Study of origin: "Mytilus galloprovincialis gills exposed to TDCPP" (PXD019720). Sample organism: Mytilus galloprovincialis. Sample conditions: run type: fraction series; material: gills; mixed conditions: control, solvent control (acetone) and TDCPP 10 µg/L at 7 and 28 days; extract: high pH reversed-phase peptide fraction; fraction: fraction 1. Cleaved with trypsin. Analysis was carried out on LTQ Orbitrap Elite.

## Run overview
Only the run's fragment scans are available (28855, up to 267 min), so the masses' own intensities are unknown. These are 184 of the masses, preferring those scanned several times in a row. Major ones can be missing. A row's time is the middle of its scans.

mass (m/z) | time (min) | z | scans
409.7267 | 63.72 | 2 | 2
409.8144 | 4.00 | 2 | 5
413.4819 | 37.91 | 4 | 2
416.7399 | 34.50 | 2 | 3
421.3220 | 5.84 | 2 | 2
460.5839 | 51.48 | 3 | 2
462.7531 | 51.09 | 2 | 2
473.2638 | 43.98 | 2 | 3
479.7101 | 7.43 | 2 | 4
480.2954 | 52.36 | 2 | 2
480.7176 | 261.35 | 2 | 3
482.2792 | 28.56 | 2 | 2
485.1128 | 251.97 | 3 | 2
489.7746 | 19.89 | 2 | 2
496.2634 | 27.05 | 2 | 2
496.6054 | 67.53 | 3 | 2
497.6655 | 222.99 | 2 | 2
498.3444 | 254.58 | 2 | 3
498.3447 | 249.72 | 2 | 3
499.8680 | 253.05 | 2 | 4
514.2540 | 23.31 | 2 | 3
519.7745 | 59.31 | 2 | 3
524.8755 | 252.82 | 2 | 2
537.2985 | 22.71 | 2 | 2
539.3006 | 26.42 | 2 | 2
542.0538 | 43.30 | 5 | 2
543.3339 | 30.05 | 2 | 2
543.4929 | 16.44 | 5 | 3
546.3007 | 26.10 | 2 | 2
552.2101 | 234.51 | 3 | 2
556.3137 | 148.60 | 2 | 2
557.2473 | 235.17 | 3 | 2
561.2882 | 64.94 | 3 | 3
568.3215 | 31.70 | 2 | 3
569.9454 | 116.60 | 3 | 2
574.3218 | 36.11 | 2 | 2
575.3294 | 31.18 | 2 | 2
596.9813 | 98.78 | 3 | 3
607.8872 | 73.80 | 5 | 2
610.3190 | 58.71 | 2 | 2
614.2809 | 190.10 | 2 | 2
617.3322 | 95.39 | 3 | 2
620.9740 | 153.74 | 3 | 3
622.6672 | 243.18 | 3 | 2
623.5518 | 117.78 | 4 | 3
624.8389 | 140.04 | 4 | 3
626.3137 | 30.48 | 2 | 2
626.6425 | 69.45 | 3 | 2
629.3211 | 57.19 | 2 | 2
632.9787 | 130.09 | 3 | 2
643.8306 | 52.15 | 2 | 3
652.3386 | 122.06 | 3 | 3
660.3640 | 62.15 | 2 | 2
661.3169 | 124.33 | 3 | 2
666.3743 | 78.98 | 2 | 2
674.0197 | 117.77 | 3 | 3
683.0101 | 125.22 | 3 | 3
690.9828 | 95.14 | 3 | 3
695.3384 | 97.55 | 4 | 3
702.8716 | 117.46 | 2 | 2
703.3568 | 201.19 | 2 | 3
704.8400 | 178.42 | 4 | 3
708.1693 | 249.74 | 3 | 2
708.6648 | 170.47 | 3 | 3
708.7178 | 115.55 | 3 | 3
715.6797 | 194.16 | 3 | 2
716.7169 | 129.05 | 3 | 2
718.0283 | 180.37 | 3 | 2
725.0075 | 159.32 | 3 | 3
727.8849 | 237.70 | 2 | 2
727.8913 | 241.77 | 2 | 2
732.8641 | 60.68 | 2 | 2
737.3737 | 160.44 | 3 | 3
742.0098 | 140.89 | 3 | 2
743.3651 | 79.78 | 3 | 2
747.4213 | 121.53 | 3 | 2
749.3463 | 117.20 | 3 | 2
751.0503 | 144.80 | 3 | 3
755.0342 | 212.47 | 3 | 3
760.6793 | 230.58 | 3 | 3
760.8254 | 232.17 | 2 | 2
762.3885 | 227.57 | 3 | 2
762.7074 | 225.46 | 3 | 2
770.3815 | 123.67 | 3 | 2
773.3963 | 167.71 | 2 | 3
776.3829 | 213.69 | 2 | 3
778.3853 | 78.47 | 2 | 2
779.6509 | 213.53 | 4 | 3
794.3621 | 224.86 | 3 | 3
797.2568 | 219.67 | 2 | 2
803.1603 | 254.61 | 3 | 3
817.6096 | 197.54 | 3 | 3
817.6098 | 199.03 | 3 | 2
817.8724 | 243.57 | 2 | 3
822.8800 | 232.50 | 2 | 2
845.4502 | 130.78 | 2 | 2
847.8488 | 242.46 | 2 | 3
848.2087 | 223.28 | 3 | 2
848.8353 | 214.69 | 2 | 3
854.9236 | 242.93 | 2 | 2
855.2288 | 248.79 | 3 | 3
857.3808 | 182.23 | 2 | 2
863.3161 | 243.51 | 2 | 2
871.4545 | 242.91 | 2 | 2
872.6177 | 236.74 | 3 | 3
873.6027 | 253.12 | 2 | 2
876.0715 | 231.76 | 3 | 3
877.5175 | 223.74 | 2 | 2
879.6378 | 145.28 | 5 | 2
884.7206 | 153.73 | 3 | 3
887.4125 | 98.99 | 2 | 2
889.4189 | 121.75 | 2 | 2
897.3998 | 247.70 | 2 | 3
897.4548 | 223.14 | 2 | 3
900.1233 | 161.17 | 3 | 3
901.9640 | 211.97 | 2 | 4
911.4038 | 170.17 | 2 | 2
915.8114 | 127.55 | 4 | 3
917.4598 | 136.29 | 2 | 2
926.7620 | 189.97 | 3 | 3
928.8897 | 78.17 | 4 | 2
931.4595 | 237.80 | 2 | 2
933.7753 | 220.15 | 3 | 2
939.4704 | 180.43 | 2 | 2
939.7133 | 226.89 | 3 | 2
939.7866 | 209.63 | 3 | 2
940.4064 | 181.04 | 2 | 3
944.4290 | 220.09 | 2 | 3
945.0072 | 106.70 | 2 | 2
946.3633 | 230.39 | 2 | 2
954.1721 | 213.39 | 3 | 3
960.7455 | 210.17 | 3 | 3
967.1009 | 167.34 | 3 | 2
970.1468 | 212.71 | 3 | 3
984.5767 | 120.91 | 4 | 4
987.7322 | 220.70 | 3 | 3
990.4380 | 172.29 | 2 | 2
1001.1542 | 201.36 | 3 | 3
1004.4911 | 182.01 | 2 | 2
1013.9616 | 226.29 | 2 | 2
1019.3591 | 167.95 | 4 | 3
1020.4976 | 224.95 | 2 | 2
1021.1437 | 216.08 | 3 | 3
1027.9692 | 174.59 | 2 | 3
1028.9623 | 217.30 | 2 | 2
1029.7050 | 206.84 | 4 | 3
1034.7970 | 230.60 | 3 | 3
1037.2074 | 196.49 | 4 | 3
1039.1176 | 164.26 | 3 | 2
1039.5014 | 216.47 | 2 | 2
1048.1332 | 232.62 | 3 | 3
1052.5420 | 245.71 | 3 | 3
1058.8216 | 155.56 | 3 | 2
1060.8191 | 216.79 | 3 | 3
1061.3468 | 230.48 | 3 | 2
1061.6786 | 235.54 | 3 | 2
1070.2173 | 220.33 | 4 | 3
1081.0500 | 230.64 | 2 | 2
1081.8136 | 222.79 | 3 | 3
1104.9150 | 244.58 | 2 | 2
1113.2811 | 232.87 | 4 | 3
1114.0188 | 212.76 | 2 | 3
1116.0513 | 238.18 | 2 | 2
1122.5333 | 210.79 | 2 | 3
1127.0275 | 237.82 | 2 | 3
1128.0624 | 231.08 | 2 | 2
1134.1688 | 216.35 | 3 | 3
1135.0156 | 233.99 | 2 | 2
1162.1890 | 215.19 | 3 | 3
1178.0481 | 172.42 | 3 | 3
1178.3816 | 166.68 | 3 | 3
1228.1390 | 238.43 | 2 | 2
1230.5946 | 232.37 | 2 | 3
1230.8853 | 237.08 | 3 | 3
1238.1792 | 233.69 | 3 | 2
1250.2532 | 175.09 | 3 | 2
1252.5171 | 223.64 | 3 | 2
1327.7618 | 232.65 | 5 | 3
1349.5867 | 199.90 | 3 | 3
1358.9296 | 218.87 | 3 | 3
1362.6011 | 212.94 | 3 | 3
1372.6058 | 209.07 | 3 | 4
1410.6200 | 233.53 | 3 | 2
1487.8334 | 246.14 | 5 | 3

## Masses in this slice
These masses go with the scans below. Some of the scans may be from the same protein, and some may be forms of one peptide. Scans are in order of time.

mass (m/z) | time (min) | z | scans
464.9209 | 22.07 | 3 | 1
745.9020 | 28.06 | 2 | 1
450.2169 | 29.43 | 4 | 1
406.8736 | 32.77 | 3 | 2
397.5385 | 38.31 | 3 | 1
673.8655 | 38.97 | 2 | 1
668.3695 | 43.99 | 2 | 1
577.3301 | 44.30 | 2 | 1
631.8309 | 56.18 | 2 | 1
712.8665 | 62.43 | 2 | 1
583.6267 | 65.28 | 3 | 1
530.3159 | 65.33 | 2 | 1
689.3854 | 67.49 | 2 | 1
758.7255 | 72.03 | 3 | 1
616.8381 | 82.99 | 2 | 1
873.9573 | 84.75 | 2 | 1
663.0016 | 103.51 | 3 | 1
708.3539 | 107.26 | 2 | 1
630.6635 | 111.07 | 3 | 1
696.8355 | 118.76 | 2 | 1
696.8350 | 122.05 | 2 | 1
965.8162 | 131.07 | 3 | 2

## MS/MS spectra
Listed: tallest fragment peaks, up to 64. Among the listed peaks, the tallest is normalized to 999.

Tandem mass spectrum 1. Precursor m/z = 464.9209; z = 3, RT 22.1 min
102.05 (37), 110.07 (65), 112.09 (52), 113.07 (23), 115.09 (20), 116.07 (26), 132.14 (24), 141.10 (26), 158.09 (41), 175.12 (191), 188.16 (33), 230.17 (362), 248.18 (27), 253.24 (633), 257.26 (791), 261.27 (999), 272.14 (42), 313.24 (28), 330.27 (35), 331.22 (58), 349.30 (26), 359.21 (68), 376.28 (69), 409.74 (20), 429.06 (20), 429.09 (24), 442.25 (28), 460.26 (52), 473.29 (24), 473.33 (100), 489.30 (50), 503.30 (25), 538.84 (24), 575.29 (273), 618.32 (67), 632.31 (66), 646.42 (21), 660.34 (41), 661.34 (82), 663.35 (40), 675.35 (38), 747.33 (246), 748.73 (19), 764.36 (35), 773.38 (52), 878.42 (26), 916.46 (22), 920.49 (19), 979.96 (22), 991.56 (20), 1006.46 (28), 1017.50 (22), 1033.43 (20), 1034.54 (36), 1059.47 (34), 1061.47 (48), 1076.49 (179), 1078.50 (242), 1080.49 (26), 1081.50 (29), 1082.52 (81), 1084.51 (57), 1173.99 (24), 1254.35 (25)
Fragment ions: y1 175.12, y3 646.42, y5++ 409.74, y7 1034.54, b1 359.21, b2 460.26, b3 575.29, b4 632.31, b5 747.33, y1-NH3 158.09, y2-NH3 272.14, b2-H2O 442.25, a1 331.22, E immonium 102.05, R-NH3 immonium 112.09, tag ion 230.17
Candidates, best first:
* (+229.16)-ETDGDK(+229.16)NR, 0.99
Protein: Death domain-containing protein (MGAL_10B043264, A0A8B6DSC9)

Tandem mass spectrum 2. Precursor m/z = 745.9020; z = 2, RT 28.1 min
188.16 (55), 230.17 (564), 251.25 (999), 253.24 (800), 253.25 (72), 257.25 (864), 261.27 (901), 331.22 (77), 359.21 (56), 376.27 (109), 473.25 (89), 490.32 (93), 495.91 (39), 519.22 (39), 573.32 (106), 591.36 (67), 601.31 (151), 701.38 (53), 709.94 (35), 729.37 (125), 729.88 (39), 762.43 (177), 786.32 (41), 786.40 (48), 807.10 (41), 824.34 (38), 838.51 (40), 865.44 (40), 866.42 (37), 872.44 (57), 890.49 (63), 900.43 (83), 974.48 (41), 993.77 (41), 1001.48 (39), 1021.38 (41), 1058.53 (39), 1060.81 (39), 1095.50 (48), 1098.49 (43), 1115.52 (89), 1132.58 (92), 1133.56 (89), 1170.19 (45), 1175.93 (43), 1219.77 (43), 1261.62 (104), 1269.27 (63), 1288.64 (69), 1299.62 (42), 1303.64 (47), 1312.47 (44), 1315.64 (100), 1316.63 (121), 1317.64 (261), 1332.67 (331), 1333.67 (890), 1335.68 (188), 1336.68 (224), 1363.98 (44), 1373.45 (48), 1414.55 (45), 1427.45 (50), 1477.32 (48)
Fragment ions: y1 376.27, y2 490.32, y3 591.36, y5 762.43, y6 890.49, y9 1132.58, b1 359.21, b3 473.25, b4 601.31, b5 729.37, b6 786.40, b7 900.43, b8 1001.48, b9 1115.52, y8-NH3 1058.53, b9-NH3 1098.49, a1 331.22, a4 573.32, a5 701.38, a7 872.44, tag ion 230.17
Candidates, best first:
* (+229.16)-EGGQQGNTNK(+229.16), 0.99
Protein: Profilin (MGAL_10B041021, A0A8B6FT25)

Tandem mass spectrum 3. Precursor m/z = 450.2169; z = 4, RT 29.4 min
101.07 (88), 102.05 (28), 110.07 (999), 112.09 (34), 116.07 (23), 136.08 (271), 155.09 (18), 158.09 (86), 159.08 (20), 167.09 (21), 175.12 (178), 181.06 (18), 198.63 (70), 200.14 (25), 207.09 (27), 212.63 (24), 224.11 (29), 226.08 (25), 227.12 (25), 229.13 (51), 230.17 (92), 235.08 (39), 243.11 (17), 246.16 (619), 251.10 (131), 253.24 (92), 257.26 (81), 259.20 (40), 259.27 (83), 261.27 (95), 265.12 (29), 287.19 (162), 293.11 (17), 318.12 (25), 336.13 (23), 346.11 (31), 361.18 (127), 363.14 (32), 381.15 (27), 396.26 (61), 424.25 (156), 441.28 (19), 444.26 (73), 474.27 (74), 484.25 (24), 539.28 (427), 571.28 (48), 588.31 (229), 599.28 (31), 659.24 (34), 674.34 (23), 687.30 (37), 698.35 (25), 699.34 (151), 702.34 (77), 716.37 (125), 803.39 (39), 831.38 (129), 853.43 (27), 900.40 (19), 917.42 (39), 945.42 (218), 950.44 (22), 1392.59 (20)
Fragment ions: y1 175.12, y2 246.16, y3 361.18, y4 474.27, y5 588.31, y6 716.37, y7 853.43, b1 287.19, b2 424.25, b2++ 212.63, b3 539.28, b4 702.34, b5 831.38, b6 945.42, y1-NH3 158.09, y2-NH3 229.13, y5-NH3 571.28, y6-H2O 698.35, y6-NH3 699.34, y8-NH3 950.44, a1 259.20, a2 396.26, a4 674.34, a5 803.39, a6 917.42, QN internal 243.11, YE-CO internal 265.12, YE internal 293.11, ENH-H2O internal 363.14, ENH internal 381.15, Q immonium 101.07, E immonium 102.05, H immonium 110.07, R-NH3 immonium 112.09, Y immonium 136.08, tag ion 230.17
Candidates, best first:
* (+229.16)-GHDYENHQNLDAR, 0.99
Protein: Afadin (MGAL_10B075849, A0A8B6HJJ4)

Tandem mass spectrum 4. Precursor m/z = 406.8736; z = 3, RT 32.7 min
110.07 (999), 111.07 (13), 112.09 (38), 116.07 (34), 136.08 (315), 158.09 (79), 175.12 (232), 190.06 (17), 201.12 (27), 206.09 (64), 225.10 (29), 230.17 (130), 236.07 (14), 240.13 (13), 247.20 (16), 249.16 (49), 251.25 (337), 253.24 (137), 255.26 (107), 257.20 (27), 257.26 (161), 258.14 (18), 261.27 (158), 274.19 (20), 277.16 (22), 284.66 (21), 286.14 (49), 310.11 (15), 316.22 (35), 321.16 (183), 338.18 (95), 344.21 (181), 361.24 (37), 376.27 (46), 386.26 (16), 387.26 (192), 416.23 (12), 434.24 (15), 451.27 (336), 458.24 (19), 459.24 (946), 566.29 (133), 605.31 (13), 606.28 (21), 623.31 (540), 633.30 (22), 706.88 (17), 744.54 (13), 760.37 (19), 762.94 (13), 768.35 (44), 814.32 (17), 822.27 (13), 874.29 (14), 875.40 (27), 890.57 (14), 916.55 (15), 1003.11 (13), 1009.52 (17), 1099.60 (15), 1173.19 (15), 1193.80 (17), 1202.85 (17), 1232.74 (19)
Fragment ions: y1 175.12, y2 338.18, y3 451.27, y4 566.29, y5 623.31, y6 760.37, y7 875.40, b1 344.21, b2 459.24, b5 768.35, y1-NH3 158.09, y2-NH3 321.16, y3-NH3 434.24, y5-H2O 605.31, y5-NH3 606.28, a1 316.22, LY-CO internal 249.16, LY internal 277.16, GDL internal 286.14, DHG internal 310.11, H immonium 110.07, R-NH3 immonium 112.09, Y immonium 136.08, tag ion 230.17
Candidates, best first:
* (+229.16)-NDHGDLYR, 0.99
Protein: Uncharacterized protein (MGAL_10B025309, A0A8B6GM70)

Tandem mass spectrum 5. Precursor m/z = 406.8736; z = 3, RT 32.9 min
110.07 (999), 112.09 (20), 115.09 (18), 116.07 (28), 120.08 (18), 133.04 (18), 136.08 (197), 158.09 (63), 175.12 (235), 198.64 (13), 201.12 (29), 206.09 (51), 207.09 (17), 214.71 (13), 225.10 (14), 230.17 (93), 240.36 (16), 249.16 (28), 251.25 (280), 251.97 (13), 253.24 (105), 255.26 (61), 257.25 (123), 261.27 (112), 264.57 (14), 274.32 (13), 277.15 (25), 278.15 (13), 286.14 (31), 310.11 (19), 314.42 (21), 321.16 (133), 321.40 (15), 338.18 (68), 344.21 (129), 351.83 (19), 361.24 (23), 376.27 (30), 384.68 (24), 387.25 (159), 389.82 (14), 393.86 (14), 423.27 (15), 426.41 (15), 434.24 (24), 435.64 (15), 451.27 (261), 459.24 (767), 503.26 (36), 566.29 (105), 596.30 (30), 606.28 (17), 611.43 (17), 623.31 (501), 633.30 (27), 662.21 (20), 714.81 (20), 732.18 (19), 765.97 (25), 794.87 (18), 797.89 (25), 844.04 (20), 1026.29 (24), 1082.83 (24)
Same precursor as scan 4 and at about the same time. Recurring here: that scan's b1, b2, y1, y2, y3, y4 and y5.
Fragment ions: y1 175.12, y2 338.18, y3 451.27, y4 566.29, y5 623.31, b1 344.21, b2 459.24, b3 596.30, b5++ 384.68, y1-NH3 158.09, y2-NH3 321.16, y3-NH3 434.24, y5-NH3 606.28, LY-CO internal 249.16, LY internal 277.15, GDL internal 286.14, DHG internal 310.11, H immonium 110.07, R-NH3 immonium 112.09, Y immonium 136.08, tag ion 230.17
Candidates, best first:
* (+229.16)-NDHGDLYR, 0.99
Protein: Uncharacterized protein (MGAL_10B025309, A0A8B6GM70)

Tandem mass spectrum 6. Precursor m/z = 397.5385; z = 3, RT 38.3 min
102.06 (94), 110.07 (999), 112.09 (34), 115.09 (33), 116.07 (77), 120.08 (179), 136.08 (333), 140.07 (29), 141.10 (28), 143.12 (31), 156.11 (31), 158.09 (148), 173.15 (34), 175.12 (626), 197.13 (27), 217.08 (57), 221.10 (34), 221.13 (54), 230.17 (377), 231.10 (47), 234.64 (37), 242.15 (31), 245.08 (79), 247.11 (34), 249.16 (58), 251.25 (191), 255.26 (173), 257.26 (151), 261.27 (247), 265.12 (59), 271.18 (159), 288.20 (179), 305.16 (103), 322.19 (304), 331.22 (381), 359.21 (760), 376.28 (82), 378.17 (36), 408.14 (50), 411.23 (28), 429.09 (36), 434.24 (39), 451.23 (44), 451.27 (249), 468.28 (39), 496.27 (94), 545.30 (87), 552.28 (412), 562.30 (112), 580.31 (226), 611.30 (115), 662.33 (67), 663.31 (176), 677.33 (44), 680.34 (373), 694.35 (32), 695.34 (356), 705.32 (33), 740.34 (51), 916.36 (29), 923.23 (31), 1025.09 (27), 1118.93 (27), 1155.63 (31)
Fragment ions: y1 175.12, y2 288.20, y3 451.27, y4 580.31, y5 695.34, b1 359.21, b2 496.27, b3 611.30, b4 740.34, y1-NH3 158.09, y2-NH3 271.18, y3-NH3 434.24, y4-H2O 562.30, y5-H2O 677.33, a1 331.22, a2 468.28, DE-CO internal 217.08, DE internal 245.08, DEY internal 408.14, E immonium 102.06, H immonium 110.07, R-NH3 immonium 112.09, Y immonium 136.08, tag ion 230.17
Candidates, best first:
* (+229.16)-EHDEYLR, 0.99
Protein: Afadin (MGAL_10B075849, A0A8B6HJJ4)

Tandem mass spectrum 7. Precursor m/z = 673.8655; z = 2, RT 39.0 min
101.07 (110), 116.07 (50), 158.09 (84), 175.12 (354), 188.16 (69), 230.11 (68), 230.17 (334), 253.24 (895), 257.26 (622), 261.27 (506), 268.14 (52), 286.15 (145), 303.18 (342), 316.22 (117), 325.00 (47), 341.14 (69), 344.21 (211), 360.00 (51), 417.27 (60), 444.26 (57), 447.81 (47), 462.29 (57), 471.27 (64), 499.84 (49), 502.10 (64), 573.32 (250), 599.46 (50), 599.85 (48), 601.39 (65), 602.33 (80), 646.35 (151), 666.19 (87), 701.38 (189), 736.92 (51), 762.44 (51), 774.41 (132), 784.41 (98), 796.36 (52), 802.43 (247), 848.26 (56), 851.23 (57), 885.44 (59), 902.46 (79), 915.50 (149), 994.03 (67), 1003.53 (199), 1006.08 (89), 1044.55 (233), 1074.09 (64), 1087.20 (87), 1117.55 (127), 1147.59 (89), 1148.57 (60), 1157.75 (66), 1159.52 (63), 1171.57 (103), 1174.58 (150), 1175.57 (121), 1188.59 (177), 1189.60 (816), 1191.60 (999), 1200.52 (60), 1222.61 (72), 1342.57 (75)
Fragment ions: y1 175.12, y2 303.18, y5 646.35, y6 774.41, y7 902.46, b1 344.21, b3 573.32, b4 701.38, b5 802.43, b6 915.50, b7 1044.55, y1-NH3 158.09, y2-NH3 286.15, y7-NH3 885.44, b5-H2O 784.41, a1 316.22, a2 417.27, Q immonium 101.07, tag ion 230.17
Candidates, best first:
* (+229.16)-NTQQTLEQR, 0.99
Protein: Uncharacterized protein (MGAL_10B018132, A0A8B6GAU2)

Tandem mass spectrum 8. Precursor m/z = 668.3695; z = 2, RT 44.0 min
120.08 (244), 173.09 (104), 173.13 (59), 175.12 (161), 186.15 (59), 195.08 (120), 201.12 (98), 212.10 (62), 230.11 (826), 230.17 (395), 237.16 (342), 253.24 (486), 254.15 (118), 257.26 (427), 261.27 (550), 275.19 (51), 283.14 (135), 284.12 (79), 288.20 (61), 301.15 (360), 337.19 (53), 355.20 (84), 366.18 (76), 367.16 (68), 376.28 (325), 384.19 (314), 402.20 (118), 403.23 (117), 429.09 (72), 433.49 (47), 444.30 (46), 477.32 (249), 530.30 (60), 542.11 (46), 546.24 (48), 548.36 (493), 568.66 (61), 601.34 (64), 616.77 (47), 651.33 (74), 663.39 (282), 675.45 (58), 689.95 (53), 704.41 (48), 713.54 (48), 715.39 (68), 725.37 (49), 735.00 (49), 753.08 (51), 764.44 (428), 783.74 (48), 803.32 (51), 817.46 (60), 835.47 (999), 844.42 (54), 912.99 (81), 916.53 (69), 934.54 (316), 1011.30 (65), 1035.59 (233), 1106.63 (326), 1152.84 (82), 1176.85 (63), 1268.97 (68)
Fragment ions: y1 376.28, y2 477.32, y3 548.36, y4 663.39, y5 764.44, y6 835.47, y7 934.54, y8 1035.59, y9 1106.63, b2 230.11, b3 301.15, b4 402.20, y6-H2O 817.46, y7-H2O 916.53, b2-H2O 212.10, b3-H2O 283.14, b3-NH3 284.12, b4-H2O 384.19, AT internal 173.09, TV-CO internal 173.13, TV internal 201.12, tag ion 230.17
Candidates, best first:
* TQATVATDATK(+229.16), 0.99
Protein: 26S proteasome regulatory subunit N2 (MGAL_10B036886, A0A8B6FQD5)

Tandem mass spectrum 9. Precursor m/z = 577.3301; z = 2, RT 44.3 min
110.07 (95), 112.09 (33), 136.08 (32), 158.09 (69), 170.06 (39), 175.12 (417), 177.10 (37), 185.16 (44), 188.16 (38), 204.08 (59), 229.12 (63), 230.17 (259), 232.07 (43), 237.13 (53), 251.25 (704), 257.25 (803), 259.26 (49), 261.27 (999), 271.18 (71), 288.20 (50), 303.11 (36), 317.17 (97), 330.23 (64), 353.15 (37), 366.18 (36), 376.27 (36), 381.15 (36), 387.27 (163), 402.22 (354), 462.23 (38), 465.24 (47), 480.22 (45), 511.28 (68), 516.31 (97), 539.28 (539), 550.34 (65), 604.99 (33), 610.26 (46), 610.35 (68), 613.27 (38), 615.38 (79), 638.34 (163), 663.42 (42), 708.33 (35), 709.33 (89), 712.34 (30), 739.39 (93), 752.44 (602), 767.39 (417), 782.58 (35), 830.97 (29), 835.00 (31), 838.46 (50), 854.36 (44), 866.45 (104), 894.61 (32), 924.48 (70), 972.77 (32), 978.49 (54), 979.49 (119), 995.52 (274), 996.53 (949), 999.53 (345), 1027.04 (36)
Fragment ions: y1 175.12, y2 288.20, y3 387.27, y4 516.31, y5 615.38, y6 752.44, b2 402.22, b3 539.28, b4 638.34, b5 767.39, b6 866.45, y1-NH3 158.09, y2-NH3 271.18, a3 511.28, a4 610.35, a5 739.39, a6 838.46, HVE internal 366.18, HVEV internal 465.24, H immonium 110.07, R-NH3 immonium 112.09, tag ion 230.17
Candidates, best first:
* (+229.16)-GDHVEVIR, 0.99
Protein: C1q domain-containing protein (MGAL_10B068460, A0A8B6BRR3)

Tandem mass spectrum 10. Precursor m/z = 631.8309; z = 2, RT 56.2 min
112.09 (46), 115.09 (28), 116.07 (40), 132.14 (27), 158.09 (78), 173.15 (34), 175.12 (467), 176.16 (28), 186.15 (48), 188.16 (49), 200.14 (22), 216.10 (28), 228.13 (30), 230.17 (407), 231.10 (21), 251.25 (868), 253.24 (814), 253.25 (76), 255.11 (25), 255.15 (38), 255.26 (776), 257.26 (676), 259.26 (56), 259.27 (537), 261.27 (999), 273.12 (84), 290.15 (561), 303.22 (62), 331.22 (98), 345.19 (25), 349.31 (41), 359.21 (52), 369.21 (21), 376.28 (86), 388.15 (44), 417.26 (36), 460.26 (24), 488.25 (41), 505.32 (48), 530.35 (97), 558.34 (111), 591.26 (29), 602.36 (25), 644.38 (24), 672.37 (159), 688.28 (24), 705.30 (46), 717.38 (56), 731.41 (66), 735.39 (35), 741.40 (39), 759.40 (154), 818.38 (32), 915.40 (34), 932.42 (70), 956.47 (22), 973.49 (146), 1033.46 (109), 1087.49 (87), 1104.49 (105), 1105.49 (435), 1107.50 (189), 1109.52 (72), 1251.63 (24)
Fragment ions: y1 175.12, y2 290.15, b1 331.22, b3 558.34, y1-NH3 158.09, y2-NH3 273.12, y3-NH3 388.15, a1 303.22, a2 417.26, a3 530.35, R-NH3 immonium 112.09, tag ion 230.17
Candidates, best first:
* (+229.16)-TNLNSVDDR, 0.98
Protein: Uncharacterized protein (MGAL_10B085154, A0A8B6C705)

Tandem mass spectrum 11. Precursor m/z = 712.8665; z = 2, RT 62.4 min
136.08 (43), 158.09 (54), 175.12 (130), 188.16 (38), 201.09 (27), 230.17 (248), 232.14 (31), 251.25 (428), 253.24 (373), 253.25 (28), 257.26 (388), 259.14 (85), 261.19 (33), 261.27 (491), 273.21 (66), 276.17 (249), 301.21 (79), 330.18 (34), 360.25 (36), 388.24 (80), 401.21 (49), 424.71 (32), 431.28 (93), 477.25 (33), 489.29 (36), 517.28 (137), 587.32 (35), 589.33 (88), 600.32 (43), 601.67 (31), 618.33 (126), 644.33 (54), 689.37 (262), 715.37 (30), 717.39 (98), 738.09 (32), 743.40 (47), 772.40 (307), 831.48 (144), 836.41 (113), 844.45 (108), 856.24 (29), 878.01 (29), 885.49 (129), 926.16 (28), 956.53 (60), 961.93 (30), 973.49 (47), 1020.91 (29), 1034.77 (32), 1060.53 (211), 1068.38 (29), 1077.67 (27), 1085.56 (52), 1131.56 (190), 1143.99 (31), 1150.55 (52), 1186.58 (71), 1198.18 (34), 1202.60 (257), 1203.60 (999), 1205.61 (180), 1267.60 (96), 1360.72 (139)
Fragment ions: y1 175.12, y2 276.17, y5 589.33, b1 301.21, b2 388.24, b3 517.28, b4 618.33, b5 689.37, b6 836.41, y1-NH3 158.09, y2-NH3 259.14, y7-CH4SO 743.40, y8-CH4SO 844.45, y9-CH4SO 973.49, y10-CH4SO 1060.53, b4-H2O 600.32, b6-CH4SO 772.40, b7-CH4SO 885.49, b8-CH4SO 956.53, b9-CH4SO 1085.56, b9-H2O 1131.56, a1 273.21, a2 360.25, a3 489.29, tag ion 230.17
Candidates, best first:
* (+229.16)-ASETAM(+15.99)IAETR, 0.95
Protein: Laminin, beta 1 (MGAL_10B068290, A0A8B6D042)

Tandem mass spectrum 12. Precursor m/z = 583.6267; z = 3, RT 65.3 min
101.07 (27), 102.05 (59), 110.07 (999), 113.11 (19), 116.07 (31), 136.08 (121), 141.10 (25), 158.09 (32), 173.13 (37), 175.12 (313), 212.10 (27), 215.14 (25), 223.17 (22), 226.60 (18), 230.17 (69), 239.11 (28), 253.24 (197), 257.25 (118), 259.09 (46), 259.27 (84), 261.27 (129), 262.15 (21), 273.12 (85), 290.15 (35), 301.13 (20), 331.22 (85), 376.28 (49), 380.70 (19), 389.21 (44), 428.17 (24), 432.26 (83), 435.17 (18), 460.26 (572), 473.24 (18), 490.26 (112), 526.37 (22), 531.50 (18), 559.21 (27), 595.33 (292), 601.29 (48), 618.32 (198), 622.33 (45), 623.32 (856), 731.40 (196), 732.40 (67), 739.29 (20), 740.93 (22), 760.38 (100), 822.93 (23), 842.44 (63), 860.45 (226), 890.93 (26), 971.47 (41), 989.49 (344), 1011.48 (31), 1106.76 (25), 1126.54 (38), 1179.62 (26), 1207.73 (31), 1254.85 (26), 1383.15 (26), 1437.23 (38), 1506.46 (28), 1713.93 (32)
Fragment ions: y1 175.12, y2 290.15, y3 389.21, y4 490.26, y5 618.32, y6 731.40, y7 860.45, y8 989.49, y9 1126.54, b1 331.22, b2 460.26, b3 623.32, b4 760.38, b4++ 380.70, y1-NH3 158.09, y2-NH3 273.12, y4-NH3 473.24, y5-NH3 601.29, y7-H2O 842.44, y8-H2O 971.47, a2 432.26, a3 595.33, EE internal 259.09, YH internal 301.13, EYHE internal 559.21, Q immonium 101.07, E immonium 102.05, H immonium 110.07, Y immonium 136.08, tag ion 230.17
Candidates, best first:
* (+229.16)-TEYHEEIQTVDR, 0.99
Protein: Uncharacterized protein (MGAL_10B018132, A0A8B6GAU2)

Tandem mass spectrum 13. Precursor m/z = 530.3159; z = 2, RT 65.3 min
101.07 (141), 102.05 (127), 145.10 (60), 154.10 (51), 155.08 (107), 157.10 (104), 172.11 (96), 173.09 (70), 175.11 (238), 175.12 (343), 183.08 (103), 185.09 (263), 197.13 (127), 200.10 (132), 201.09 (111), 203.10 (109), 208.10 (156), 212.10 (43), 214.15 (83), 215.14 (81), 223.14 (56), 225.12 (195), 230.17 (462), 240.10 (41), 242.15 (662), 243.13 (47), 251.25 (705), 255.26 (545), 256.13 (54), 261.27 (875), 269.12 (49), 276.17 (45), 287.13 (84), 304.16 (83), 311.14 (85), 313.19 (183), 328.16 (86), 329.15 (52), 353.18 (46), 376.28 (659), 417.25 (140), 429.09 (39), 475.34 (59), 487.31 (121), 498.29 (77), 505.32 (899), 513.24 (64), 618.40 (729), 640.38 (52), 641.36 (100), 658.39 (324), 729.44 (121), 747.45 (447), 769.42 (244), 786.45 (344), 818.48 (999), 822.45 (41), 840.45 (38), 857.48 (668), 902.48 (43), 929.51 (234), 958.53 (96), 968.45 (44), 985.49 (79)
Fragment ions: y1 376.28, y2 505.32, y3 618.40, y4 747.45, y5 818.48, b2 242.15, b3 313.19, y2-H2O 487.31, y4-H2O 729.44, y6-NH3 929.51, b2-NH3 225.12, a2 214.15, QAE-H2O internal 311.14, QAE internal 329.15, Q immonium 101.07, E immonium 102.05, tag ion 230.17
Candidates, best first:
* LQAEIEK(+229.16), 0.99
Protein: Vesicle-associated membrane protein-associated protein A (MGAL_10B083913, A0A8B6H3D0)

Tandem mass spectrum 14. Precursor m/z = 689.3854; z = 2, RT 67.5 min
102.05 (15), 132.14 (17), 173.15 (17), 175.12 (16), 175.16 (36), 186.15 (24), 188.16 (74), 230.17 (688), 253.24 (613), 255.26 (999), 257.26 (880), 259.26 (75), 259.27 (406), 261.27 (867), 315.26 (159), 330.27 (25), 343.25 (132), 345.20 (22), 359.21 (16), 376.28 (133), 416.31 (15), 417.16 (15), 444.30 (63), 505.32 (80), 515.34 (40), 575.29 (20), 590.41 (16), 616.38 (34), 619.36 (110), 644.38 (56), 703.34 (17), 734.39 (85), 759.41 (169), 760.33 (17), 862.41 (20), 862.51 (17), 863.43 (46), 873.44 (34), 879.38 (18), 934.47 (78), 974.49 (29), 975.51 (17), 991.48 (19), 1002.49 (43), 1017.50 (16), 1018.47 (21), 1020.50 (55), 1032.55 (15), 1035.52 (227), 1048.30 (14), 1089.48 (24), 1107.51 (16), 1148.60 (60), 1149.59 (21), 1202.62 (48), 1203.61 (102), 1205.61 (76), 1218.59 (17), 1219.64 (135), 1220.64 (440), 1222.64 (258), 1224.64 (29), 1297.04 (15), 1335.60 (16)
Fragment ions: y1 376.28, y2 505.32, y3 619.36, y4 734.39, y5 863.43, y6 934.47, y7 1035.52, b1 343.25, b2 444.30, b3 515.34, b4 644.38, b5 759.41, b6 873.44, b7 1002.49, y7-H2O 1017.50, a1 315.26, a2 416.31, a4 616.38, E immonium 102.05, tag ion 230.17
Candidates, best first:
* (+229.16)-ITAEDNEK(+229.16), 0.99
Protein: Tropomyosin (MGAL_10B038529, A0A8B6F8B1)

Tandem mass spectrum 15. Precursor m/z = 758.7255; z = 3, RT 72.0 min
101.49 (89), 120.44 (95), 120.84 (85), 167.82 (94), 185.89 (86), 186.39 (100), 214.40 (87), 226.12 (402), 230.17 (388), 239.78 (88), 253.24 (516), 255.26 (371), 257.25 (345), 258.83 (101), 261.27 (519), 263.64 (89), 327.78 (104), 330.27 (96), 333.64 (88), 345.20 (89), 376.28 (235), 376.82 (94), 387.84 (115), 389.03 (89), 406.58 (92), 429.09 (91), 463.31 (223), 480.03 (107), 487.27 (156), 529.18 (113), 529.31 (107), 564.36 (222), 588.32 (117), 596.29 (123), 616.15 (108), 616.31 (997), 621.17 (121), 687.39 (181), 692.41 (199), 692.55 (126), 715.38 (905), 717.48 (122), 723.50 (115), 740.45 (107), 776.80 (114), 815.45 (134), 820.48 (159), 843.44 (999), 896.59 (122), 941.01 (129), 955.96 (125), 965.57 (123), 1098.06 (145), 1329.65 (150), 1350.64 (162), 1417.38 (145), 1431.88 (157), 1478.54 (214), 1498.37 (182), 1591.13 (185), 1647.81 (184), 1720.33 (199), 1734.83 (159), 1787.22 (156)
Fragment ions: y1 376.28, y2 463.31, y3 564.36, y4 692.41, y5 820.48, b1 345.20, b3 487.27, b4 616.31, b5 715.38, b6 843.44, a4 588.32, a5 687.39, a6 815.45, tag ion 230.17
Candidates, best first:
* (+229.16)-DAAEVQPQQEEQQTSK(+229.16), 0.99
Protein: a variant or close relative of NIPSNAP domain-containing protein (MGAL_10B048721, A0A8B6HP87)

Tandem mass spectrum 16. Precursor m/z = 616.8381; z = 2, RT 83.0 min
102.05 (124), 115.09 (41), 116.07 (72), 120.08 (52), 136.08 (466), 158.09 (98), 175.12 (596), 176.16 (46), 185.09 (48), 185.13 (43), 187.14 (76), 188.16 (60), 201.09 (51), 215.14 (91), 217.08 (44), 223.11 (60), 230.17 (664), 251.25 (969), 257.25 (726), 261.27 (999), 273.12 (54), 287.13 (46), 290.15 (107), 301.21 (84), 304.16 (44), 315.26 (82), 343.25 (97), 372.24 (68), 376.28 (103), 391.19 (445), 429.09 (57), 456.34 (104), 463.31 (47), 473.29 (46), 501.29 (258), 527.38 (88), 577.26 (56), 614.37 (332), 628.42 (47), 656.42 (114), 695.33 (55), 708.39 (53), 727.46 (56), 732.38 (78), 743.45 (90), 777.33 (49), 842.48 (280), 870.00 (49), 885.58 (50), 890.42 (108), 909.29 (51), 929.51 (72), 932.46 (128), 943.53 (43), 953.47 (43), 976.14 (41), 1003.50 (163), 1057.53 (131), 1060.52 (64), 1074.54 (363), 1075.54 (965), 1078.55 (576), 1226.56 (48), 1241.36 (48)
Fragment ions: y1 175.12, y2 304.16, y3 391.19, y6 732.38, y8 932.46, b1 301.21, b2 372.24, b3 501.29, b4 614.37, b5 727.46, b6 842.48, b7 929.51, y1-NH3 158.09, y2-NH3 287.13, a3 473.29, E immonium 102.05, tag ion 230.17
Candidates, best first:
* (+229.16)-AAEIIDSER, 0.99
Protein: DNA ligase (MGAL_10B078594, A0A8B6GKL3)

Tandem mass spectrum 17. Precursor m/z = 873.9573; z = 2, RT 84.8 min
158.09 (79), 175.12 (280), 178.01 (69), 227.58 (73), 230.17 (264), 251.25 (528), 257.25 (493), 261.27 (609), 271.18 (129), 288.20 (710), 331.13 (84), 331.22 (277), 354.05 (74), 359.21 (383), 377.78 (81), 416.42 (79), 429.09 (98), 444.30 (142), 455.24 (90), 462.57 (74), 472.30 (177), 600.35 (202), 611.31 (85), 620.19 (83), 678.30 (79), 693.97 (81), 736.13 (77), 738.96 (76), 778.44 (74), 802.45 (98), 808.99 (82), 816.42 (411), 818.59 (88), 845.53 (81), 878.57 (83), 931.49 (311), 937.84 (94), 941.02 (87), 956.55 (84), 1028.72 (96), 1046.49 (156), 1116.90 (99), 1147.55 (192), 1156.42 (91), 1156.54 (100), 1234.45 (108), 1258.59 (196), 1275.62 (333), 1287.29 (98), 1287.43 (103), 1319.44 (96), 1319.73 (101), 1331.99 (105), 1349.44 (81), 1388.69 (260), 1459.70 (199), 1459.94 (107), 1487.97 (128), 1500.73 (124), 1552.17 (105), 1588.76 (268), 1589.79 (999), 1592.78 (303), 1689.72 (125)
Fragment ions: y1 175.12, y2 288.20, y7 816.42, y10 1147.55, y11 1275.62, y12 1388.69, b1 359.21, b2 472.30, b3 600.35, b5 802.45, b6 931.49, b11 1459.70, y1-NH3 158.09, y2-NH3 271.18, y11-NH3 1258.59, a1 331.22, a2 444.30, SQD internal 331.13, tag ion 230.17
Candidates, best first:
* (+229.16)-EIQTTEPTSQDLR, 0.99
Protein: Uncharacterized protein (MGAL_10B000373, A0A8B6EN21)

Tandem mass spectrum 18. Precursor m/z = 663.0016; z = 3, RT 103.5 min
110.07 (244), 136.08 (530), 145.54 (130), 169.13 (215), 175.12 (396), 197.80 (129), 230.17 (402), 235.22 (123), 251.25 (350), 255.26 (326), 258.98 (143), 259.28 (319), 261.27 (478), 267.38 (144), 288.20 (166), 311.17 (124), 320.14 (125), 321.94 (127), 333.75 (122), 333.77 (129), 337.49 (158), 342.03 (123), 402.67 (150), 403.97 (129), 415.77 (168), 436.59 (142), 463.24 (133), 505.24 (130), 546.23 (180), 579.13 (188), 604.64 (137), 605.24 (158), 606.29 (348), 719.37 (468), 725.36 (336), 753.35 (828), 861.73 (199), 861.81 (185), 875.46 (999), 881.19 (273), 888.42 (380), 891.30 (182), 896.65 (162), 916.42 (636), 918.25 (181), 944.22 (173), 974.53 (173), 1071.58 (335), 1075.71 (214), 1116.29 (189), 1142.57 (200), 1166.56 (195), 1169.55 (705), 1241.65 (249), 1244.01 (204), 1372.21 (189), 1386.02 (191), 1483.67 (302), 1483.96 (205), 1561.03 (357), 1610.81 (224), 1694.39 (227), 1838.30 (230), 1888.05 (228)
Fragment ions: y1 175.12, y4 505.24, y5 606.29, y6 719.37, y8 875.46, y9 974.53, y10 1071.58, b7 753.35, b8 916.42, b11 1169.55, y15-H2O 1610.81, a7 725.36, a8 888.42, Y immonium 136.08
Candidates, best first:
* DSRPAPEYPVGVLTSENR, 0.99
Protein: Carnitine O-palmitoyltransferase 2 (MGAL_10B052332, A0A8B6EIF1)

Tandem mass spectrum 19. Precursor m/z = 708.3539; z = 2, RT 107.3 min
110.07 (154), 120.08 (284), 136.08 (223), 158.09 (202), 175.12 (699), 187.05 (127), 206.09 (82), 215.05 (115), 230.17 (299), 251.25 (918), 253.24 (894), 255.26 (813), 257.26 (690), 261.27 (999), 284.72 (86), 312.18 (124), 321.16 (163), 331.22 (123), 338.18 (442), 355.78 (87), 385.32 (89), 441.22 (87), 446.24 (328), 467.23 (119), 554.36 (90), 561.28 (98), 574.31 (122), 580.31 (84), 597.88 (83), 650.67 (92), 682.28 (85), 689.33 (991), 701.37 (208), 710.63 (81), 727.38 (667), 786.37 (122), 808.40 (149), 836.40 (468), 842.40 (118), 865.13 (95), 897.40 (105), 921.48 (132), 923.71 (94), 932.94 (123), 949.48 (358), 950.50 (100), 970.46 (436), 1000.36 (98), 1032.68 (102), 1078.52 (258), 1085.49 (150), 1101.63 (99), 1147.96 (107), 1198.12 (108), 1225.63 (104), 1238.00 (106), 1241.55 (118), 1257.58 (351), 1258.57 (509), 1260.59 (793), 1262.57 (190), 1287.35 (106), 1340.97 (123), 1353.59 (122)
Fragment ions: y1 175.12, y2 338.18, y3 467.23, y4 580.31, y5 727.38, y6 842.40, y7 970.46, y8 1085.49, b1 331.22, b2 446.24, b3 574.31, b4 689.33, b5 836.40, b6 949.48, b7 1078.52, y1-NH3 158.09, y2-NH3 321.16, a5 808.40, a6 921.48, F immonium 120.08, Y immonium 136.08, tag ion 230.17
Candidates, best first:
* (+229.16)-TDQDFIEYR, 0.99
Protein: NIPSNAP domain-containing protein (MGAL_10B048721, A0A8B6HP87)

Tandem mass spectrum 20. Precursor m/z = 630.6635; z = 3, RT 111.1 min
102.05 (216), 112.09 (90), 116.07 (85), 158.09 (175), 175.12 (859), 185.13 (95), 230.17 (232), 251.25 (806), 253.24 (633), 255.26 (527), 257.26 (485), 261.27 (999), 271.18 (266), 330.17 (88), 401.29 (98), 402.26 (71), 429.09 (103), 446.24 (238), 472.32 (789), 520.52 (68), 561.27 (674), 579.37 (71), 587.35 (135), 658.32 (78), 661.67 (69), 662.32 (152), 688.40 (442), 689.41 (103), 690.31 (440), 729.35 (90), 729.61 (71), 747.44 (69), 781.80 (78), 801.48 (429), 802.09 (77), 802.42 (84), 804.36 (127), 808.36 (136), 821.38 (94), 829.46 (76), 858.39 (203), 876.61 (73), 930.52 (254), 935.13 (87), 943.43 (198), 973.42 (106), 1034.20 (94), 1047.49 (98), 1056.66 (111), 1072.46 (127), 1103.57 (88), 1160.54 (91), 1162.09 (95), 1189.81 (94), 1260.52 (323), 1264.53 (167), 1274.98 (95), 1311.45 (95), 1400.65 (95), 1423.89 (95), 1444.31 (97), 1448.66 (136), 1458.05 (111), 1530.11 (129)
Fragment ions: y1 175.12, y4 472.32, y5 587.35, y6 688.40, y7 801.48, y8 930.52, b2 446.24, b3 561.27, b4 690.31, b5 804.36, y1-NH3 158.09, y2-NH3 271.18, b6-NH3 943.43, b7-NH3 1072.46, b10-H2O 1400.65, a4 662.32, LTD internal 330.17, E immonium 102.05, R-NH3 immonium 112.09, tag ion 230.17
Candidates, best first:
* (+229.16)-TDDENRELTDLALR, 0.99
Protein: Cytoplasmic FMR1-interacting protein (MGAL_10B046681, A0A8B6F6V8)

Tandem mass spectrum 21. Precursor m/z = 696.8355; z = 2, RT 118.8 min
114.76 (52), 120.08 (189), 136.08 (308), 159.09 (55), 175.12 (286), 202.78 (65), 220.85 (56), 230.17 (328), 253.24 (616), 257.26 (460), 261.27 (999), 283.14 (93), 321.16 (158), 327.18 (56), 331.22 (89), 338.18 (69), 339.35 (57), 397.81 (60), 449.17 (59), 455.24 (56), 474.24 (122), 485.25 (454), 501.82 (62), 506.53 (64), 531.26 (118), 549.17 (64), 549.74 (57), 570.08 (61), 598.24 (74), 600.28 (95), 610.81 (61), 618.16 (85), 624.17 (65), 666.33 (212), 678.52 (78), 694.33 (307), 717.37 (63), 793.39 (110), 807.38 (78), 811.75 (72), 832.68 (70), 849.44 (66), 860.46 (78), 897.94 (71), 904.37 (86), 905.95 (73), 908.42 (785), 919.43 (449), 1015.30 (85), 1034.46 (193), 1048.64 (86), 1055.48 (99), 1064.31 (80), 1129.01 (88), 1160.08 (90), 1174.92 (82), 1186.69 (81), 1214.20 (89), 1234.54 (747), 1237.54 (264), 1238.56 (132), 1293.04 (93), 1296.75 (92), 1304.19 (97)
Fragment ions: y1 175.12, y2 338.18, y3 485.25, y4 600.28, y7 919.43, y8 1034.46, b2 474.24, b3 531.26, b4 694.33, b5 793.39, b6 908.42, b7 1055.48, y2-NH3 321.16, a1 331.22, a4 666.33, F immonium 120.08, Y immonium 136.08, tag ion 230.17
Candidates, best first:
* (+229.16)-EDGYVDFYR, 0.99
Protein: Fibrinogen-related protein (FREP_G1.8, E5KXF1)

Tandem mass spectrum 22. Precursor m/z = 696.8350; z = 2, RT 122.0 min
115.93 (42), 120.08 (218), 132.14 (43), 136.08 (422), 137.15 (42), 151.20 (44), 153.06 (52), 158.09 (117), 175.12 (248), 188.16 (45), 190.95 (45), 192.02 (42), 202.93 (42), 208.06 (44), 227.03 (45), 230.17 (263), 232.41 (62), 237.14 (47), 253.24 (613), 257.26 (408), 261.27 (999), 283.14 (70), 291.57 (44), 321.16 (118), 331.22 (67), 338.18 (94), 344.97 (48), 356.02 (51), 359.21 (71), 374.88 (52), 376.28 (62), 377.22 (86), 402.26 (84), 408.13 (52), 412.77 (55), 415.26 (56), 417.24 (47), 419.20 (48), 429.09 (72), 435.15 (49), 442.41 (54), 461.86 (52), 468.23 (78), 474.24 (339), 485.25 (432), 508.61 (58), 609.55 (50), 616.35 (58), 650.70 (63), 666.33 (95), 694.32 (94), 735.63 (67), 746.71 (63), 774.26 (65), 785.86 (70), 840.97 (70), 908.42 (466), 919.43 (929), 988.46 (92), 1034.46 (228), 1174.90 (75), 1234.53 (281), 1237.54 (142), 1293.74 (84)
Same precursor as scan 21, but 3 min later. The peaks in common include that scan's b2, b4, b6, y1, y2, y3, y7 and y8.
Fragment ions: y1 175.12, y2 338.18, y3 485.25, y7 919.43, y8 1034.46, b1 359.21, b2 474.24, b4 694.32, b6 908.42, y1-NH3 158.09, y2-NH3 321.16, y3-NH3 468.23, a1 331.22, a4 666.33, F immonium 120.08, Y immonium 136.08, tag ion 230.17
Candidates, best first:
* (+229.16)-EDGYVDFYR, 0.99
Protein: Fibrinogen-related protein (FREP_G1.8, E5KXF1)

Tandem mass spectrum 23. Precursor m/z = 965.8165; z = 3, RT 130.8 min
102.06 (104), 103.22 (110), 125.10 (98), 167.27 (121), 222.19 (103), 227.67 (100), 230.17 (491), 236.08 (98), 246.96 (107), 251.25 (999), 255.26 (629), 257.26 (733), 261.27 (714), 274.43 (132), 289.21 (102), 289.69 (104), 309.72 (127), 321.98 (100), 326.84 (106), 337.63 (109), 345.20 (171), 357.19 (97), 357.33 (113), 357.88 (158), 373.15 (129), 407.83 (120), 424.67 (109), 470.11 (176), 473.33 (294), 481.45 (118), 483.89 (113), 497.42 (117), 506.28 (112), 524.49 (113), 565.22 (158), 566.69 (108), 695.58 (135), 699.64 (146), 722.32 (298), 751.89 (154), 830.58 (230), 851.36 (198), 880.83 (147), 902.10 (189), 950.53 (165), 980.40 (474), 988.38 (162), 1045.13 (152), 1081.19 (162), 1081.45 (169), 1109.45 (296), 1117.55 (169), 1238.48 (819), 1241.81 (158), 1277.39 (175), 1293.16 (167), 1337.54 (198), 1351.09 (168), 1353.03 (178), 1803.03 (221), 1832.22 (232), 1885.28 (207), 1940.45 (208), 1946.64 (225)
Fragment ions: y2 473.33, y3 830.58, b1 345.20, b4 722.32, b5 851.36, b6 980.40, b7 1109.45, b8 1238.48, b9 1337.54, a7 1081.45, E immonium 102.06, tag ion 230.17
Candidates, best first:
* (+229.16)-DFDDEEEEVEEVDQQK(+229.16)PK(+229.16), 0.99
Protein: DNA endonuclease RBBP8 (MGAL_10B029839, A0A8B6EYW9)

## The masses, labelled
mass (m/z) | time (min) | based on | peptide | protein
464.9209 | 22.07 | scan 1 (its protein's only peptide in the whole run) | (+229.16)-ETDGDK(+229.16)NR | Death domain-containing protein (A0A8B6DSC9) (rests on one peptide)
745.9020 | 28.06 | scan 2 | (+229.16)-EGGQQGNTNK(+229.16) | Profilin (A0A8B6FT25)
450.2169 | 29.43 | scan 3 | (+229.16)-GHDYENHQNLDAR | Afadin (A0A8B6HJJ4)
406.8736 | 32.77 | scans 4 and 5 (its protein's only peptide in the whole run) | (+229.16)-NDHGDLYR | Uncharacterized protein (A0A8B6GM70) (rests on one peptide)
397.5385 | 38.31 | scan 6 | (+229.16)-EHDEYLR | Afadin (A0A8B6HJJ4)
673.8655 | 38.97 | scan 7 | (+229.16)-NTQQTLEQR | Uncharacterized protein (A0A8B6GAU2)
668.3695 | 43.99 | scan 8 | TQATVATDATK(+229.16) | 26S proteasome regulatory subunit N2 (A0A8B6FQD5)
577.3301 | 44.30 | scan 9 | (+229.16)-GDHVEVIR | C1q domain-containing protein (A0A8B6BRR3)
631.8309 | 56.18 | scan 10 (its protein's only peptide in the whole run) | (+229.16)-TNLNSVDDR | Uncharacterized protein (A0A8B6C705) (rests on one peptide)
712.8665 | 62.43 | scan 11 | (+229.16)-ASETAM(+15.99)IAETR | Laminin, beta 1 (A0A8B6D042)
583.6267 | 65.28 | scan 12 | (+229.16)-TEYHEEIQTVDR | Uncharacterized protein (A0A8B6GAU2)
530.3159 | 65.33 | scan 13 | LQAEIEK(+229.16) | Vesicle-associated membrane protein-associated protein A (A0A8B6H3D0)
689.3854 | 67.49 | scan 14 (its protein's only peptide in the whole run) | (+229.16)-ITAEDNEK(+229.16) | Tropomyosin (A0A8B6F8B1) (rests on one peptide)
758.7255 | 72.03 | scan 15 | (+229.16)-DAAEVQPQQEEQQTSK(+229.16) | a variant or close relative of NIPSNAP domain-containing protein (A0A8B6HP87)
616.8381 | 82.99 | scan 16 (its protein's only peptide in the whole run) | (+229.16)-AAEIIDSER | DNA ligase (A0A8B6GKL3) (rests on one peptide)
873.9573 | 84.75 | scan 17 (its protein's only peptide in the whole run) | (+229.16)-EIQTTEPTSQDLR | Uncharacterized protein (A0A8B6EN21) (rests on one peptide)
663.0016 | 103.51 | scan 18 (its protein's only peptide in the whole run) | DSRPAPEYPVGVLTSENR | Carnitine O-palmitoyltransferase 2 (A0A8B6EIF1) (rests on one peptide)
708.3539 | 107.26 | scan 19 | (+229.16)-TDQDFIEYR | NIPSNAP domain-containing protein (A0A8B6HP87)
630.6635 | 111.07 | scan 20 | (+229.16)-TDDENRELTDLALR | Cytoplasmic FMR1-interacting protein (A0A8B6F6V8)
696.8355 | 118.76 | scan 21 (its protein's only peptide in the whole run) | (+229.16)-EDGYVDFYR | Fibrinogen-related protein (E5KXF1) (rests on one peptide)
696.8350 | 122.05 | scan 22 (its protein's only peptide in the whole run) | (+229.16)-EDGYVDFYR | Fibrinogen-related protein (E5KXF1) (rests on one peptide)
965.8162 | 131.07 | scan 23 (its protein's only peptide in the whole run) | (+229.16)-DFDDEEEEVEEVDQQK(+229.16)PK(+229.16) | DNA endonuclease RBBP8 (A0A8B6EYW9) (rests on one peptide)

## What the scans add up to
- Scans 3 and 6: 2 peptides of Afadin (MGAL_10B075849, A0A8B6HJJ4). These scans cover residues 292-304 and 900-906 of its 1234 residues.
- Scans 7 and 12: 2 peptides of Uncharacterized protein (MGAL_10B018132, A0A8B6GAU2). These scans cover residues 376-387 and 436-444 of its 457 residues.
- Scans 15 and 19: 2 peptides of NIPSNAP domain-containing protein (MGAL_10B048721, A0A8B6HP87) or of its close relatives.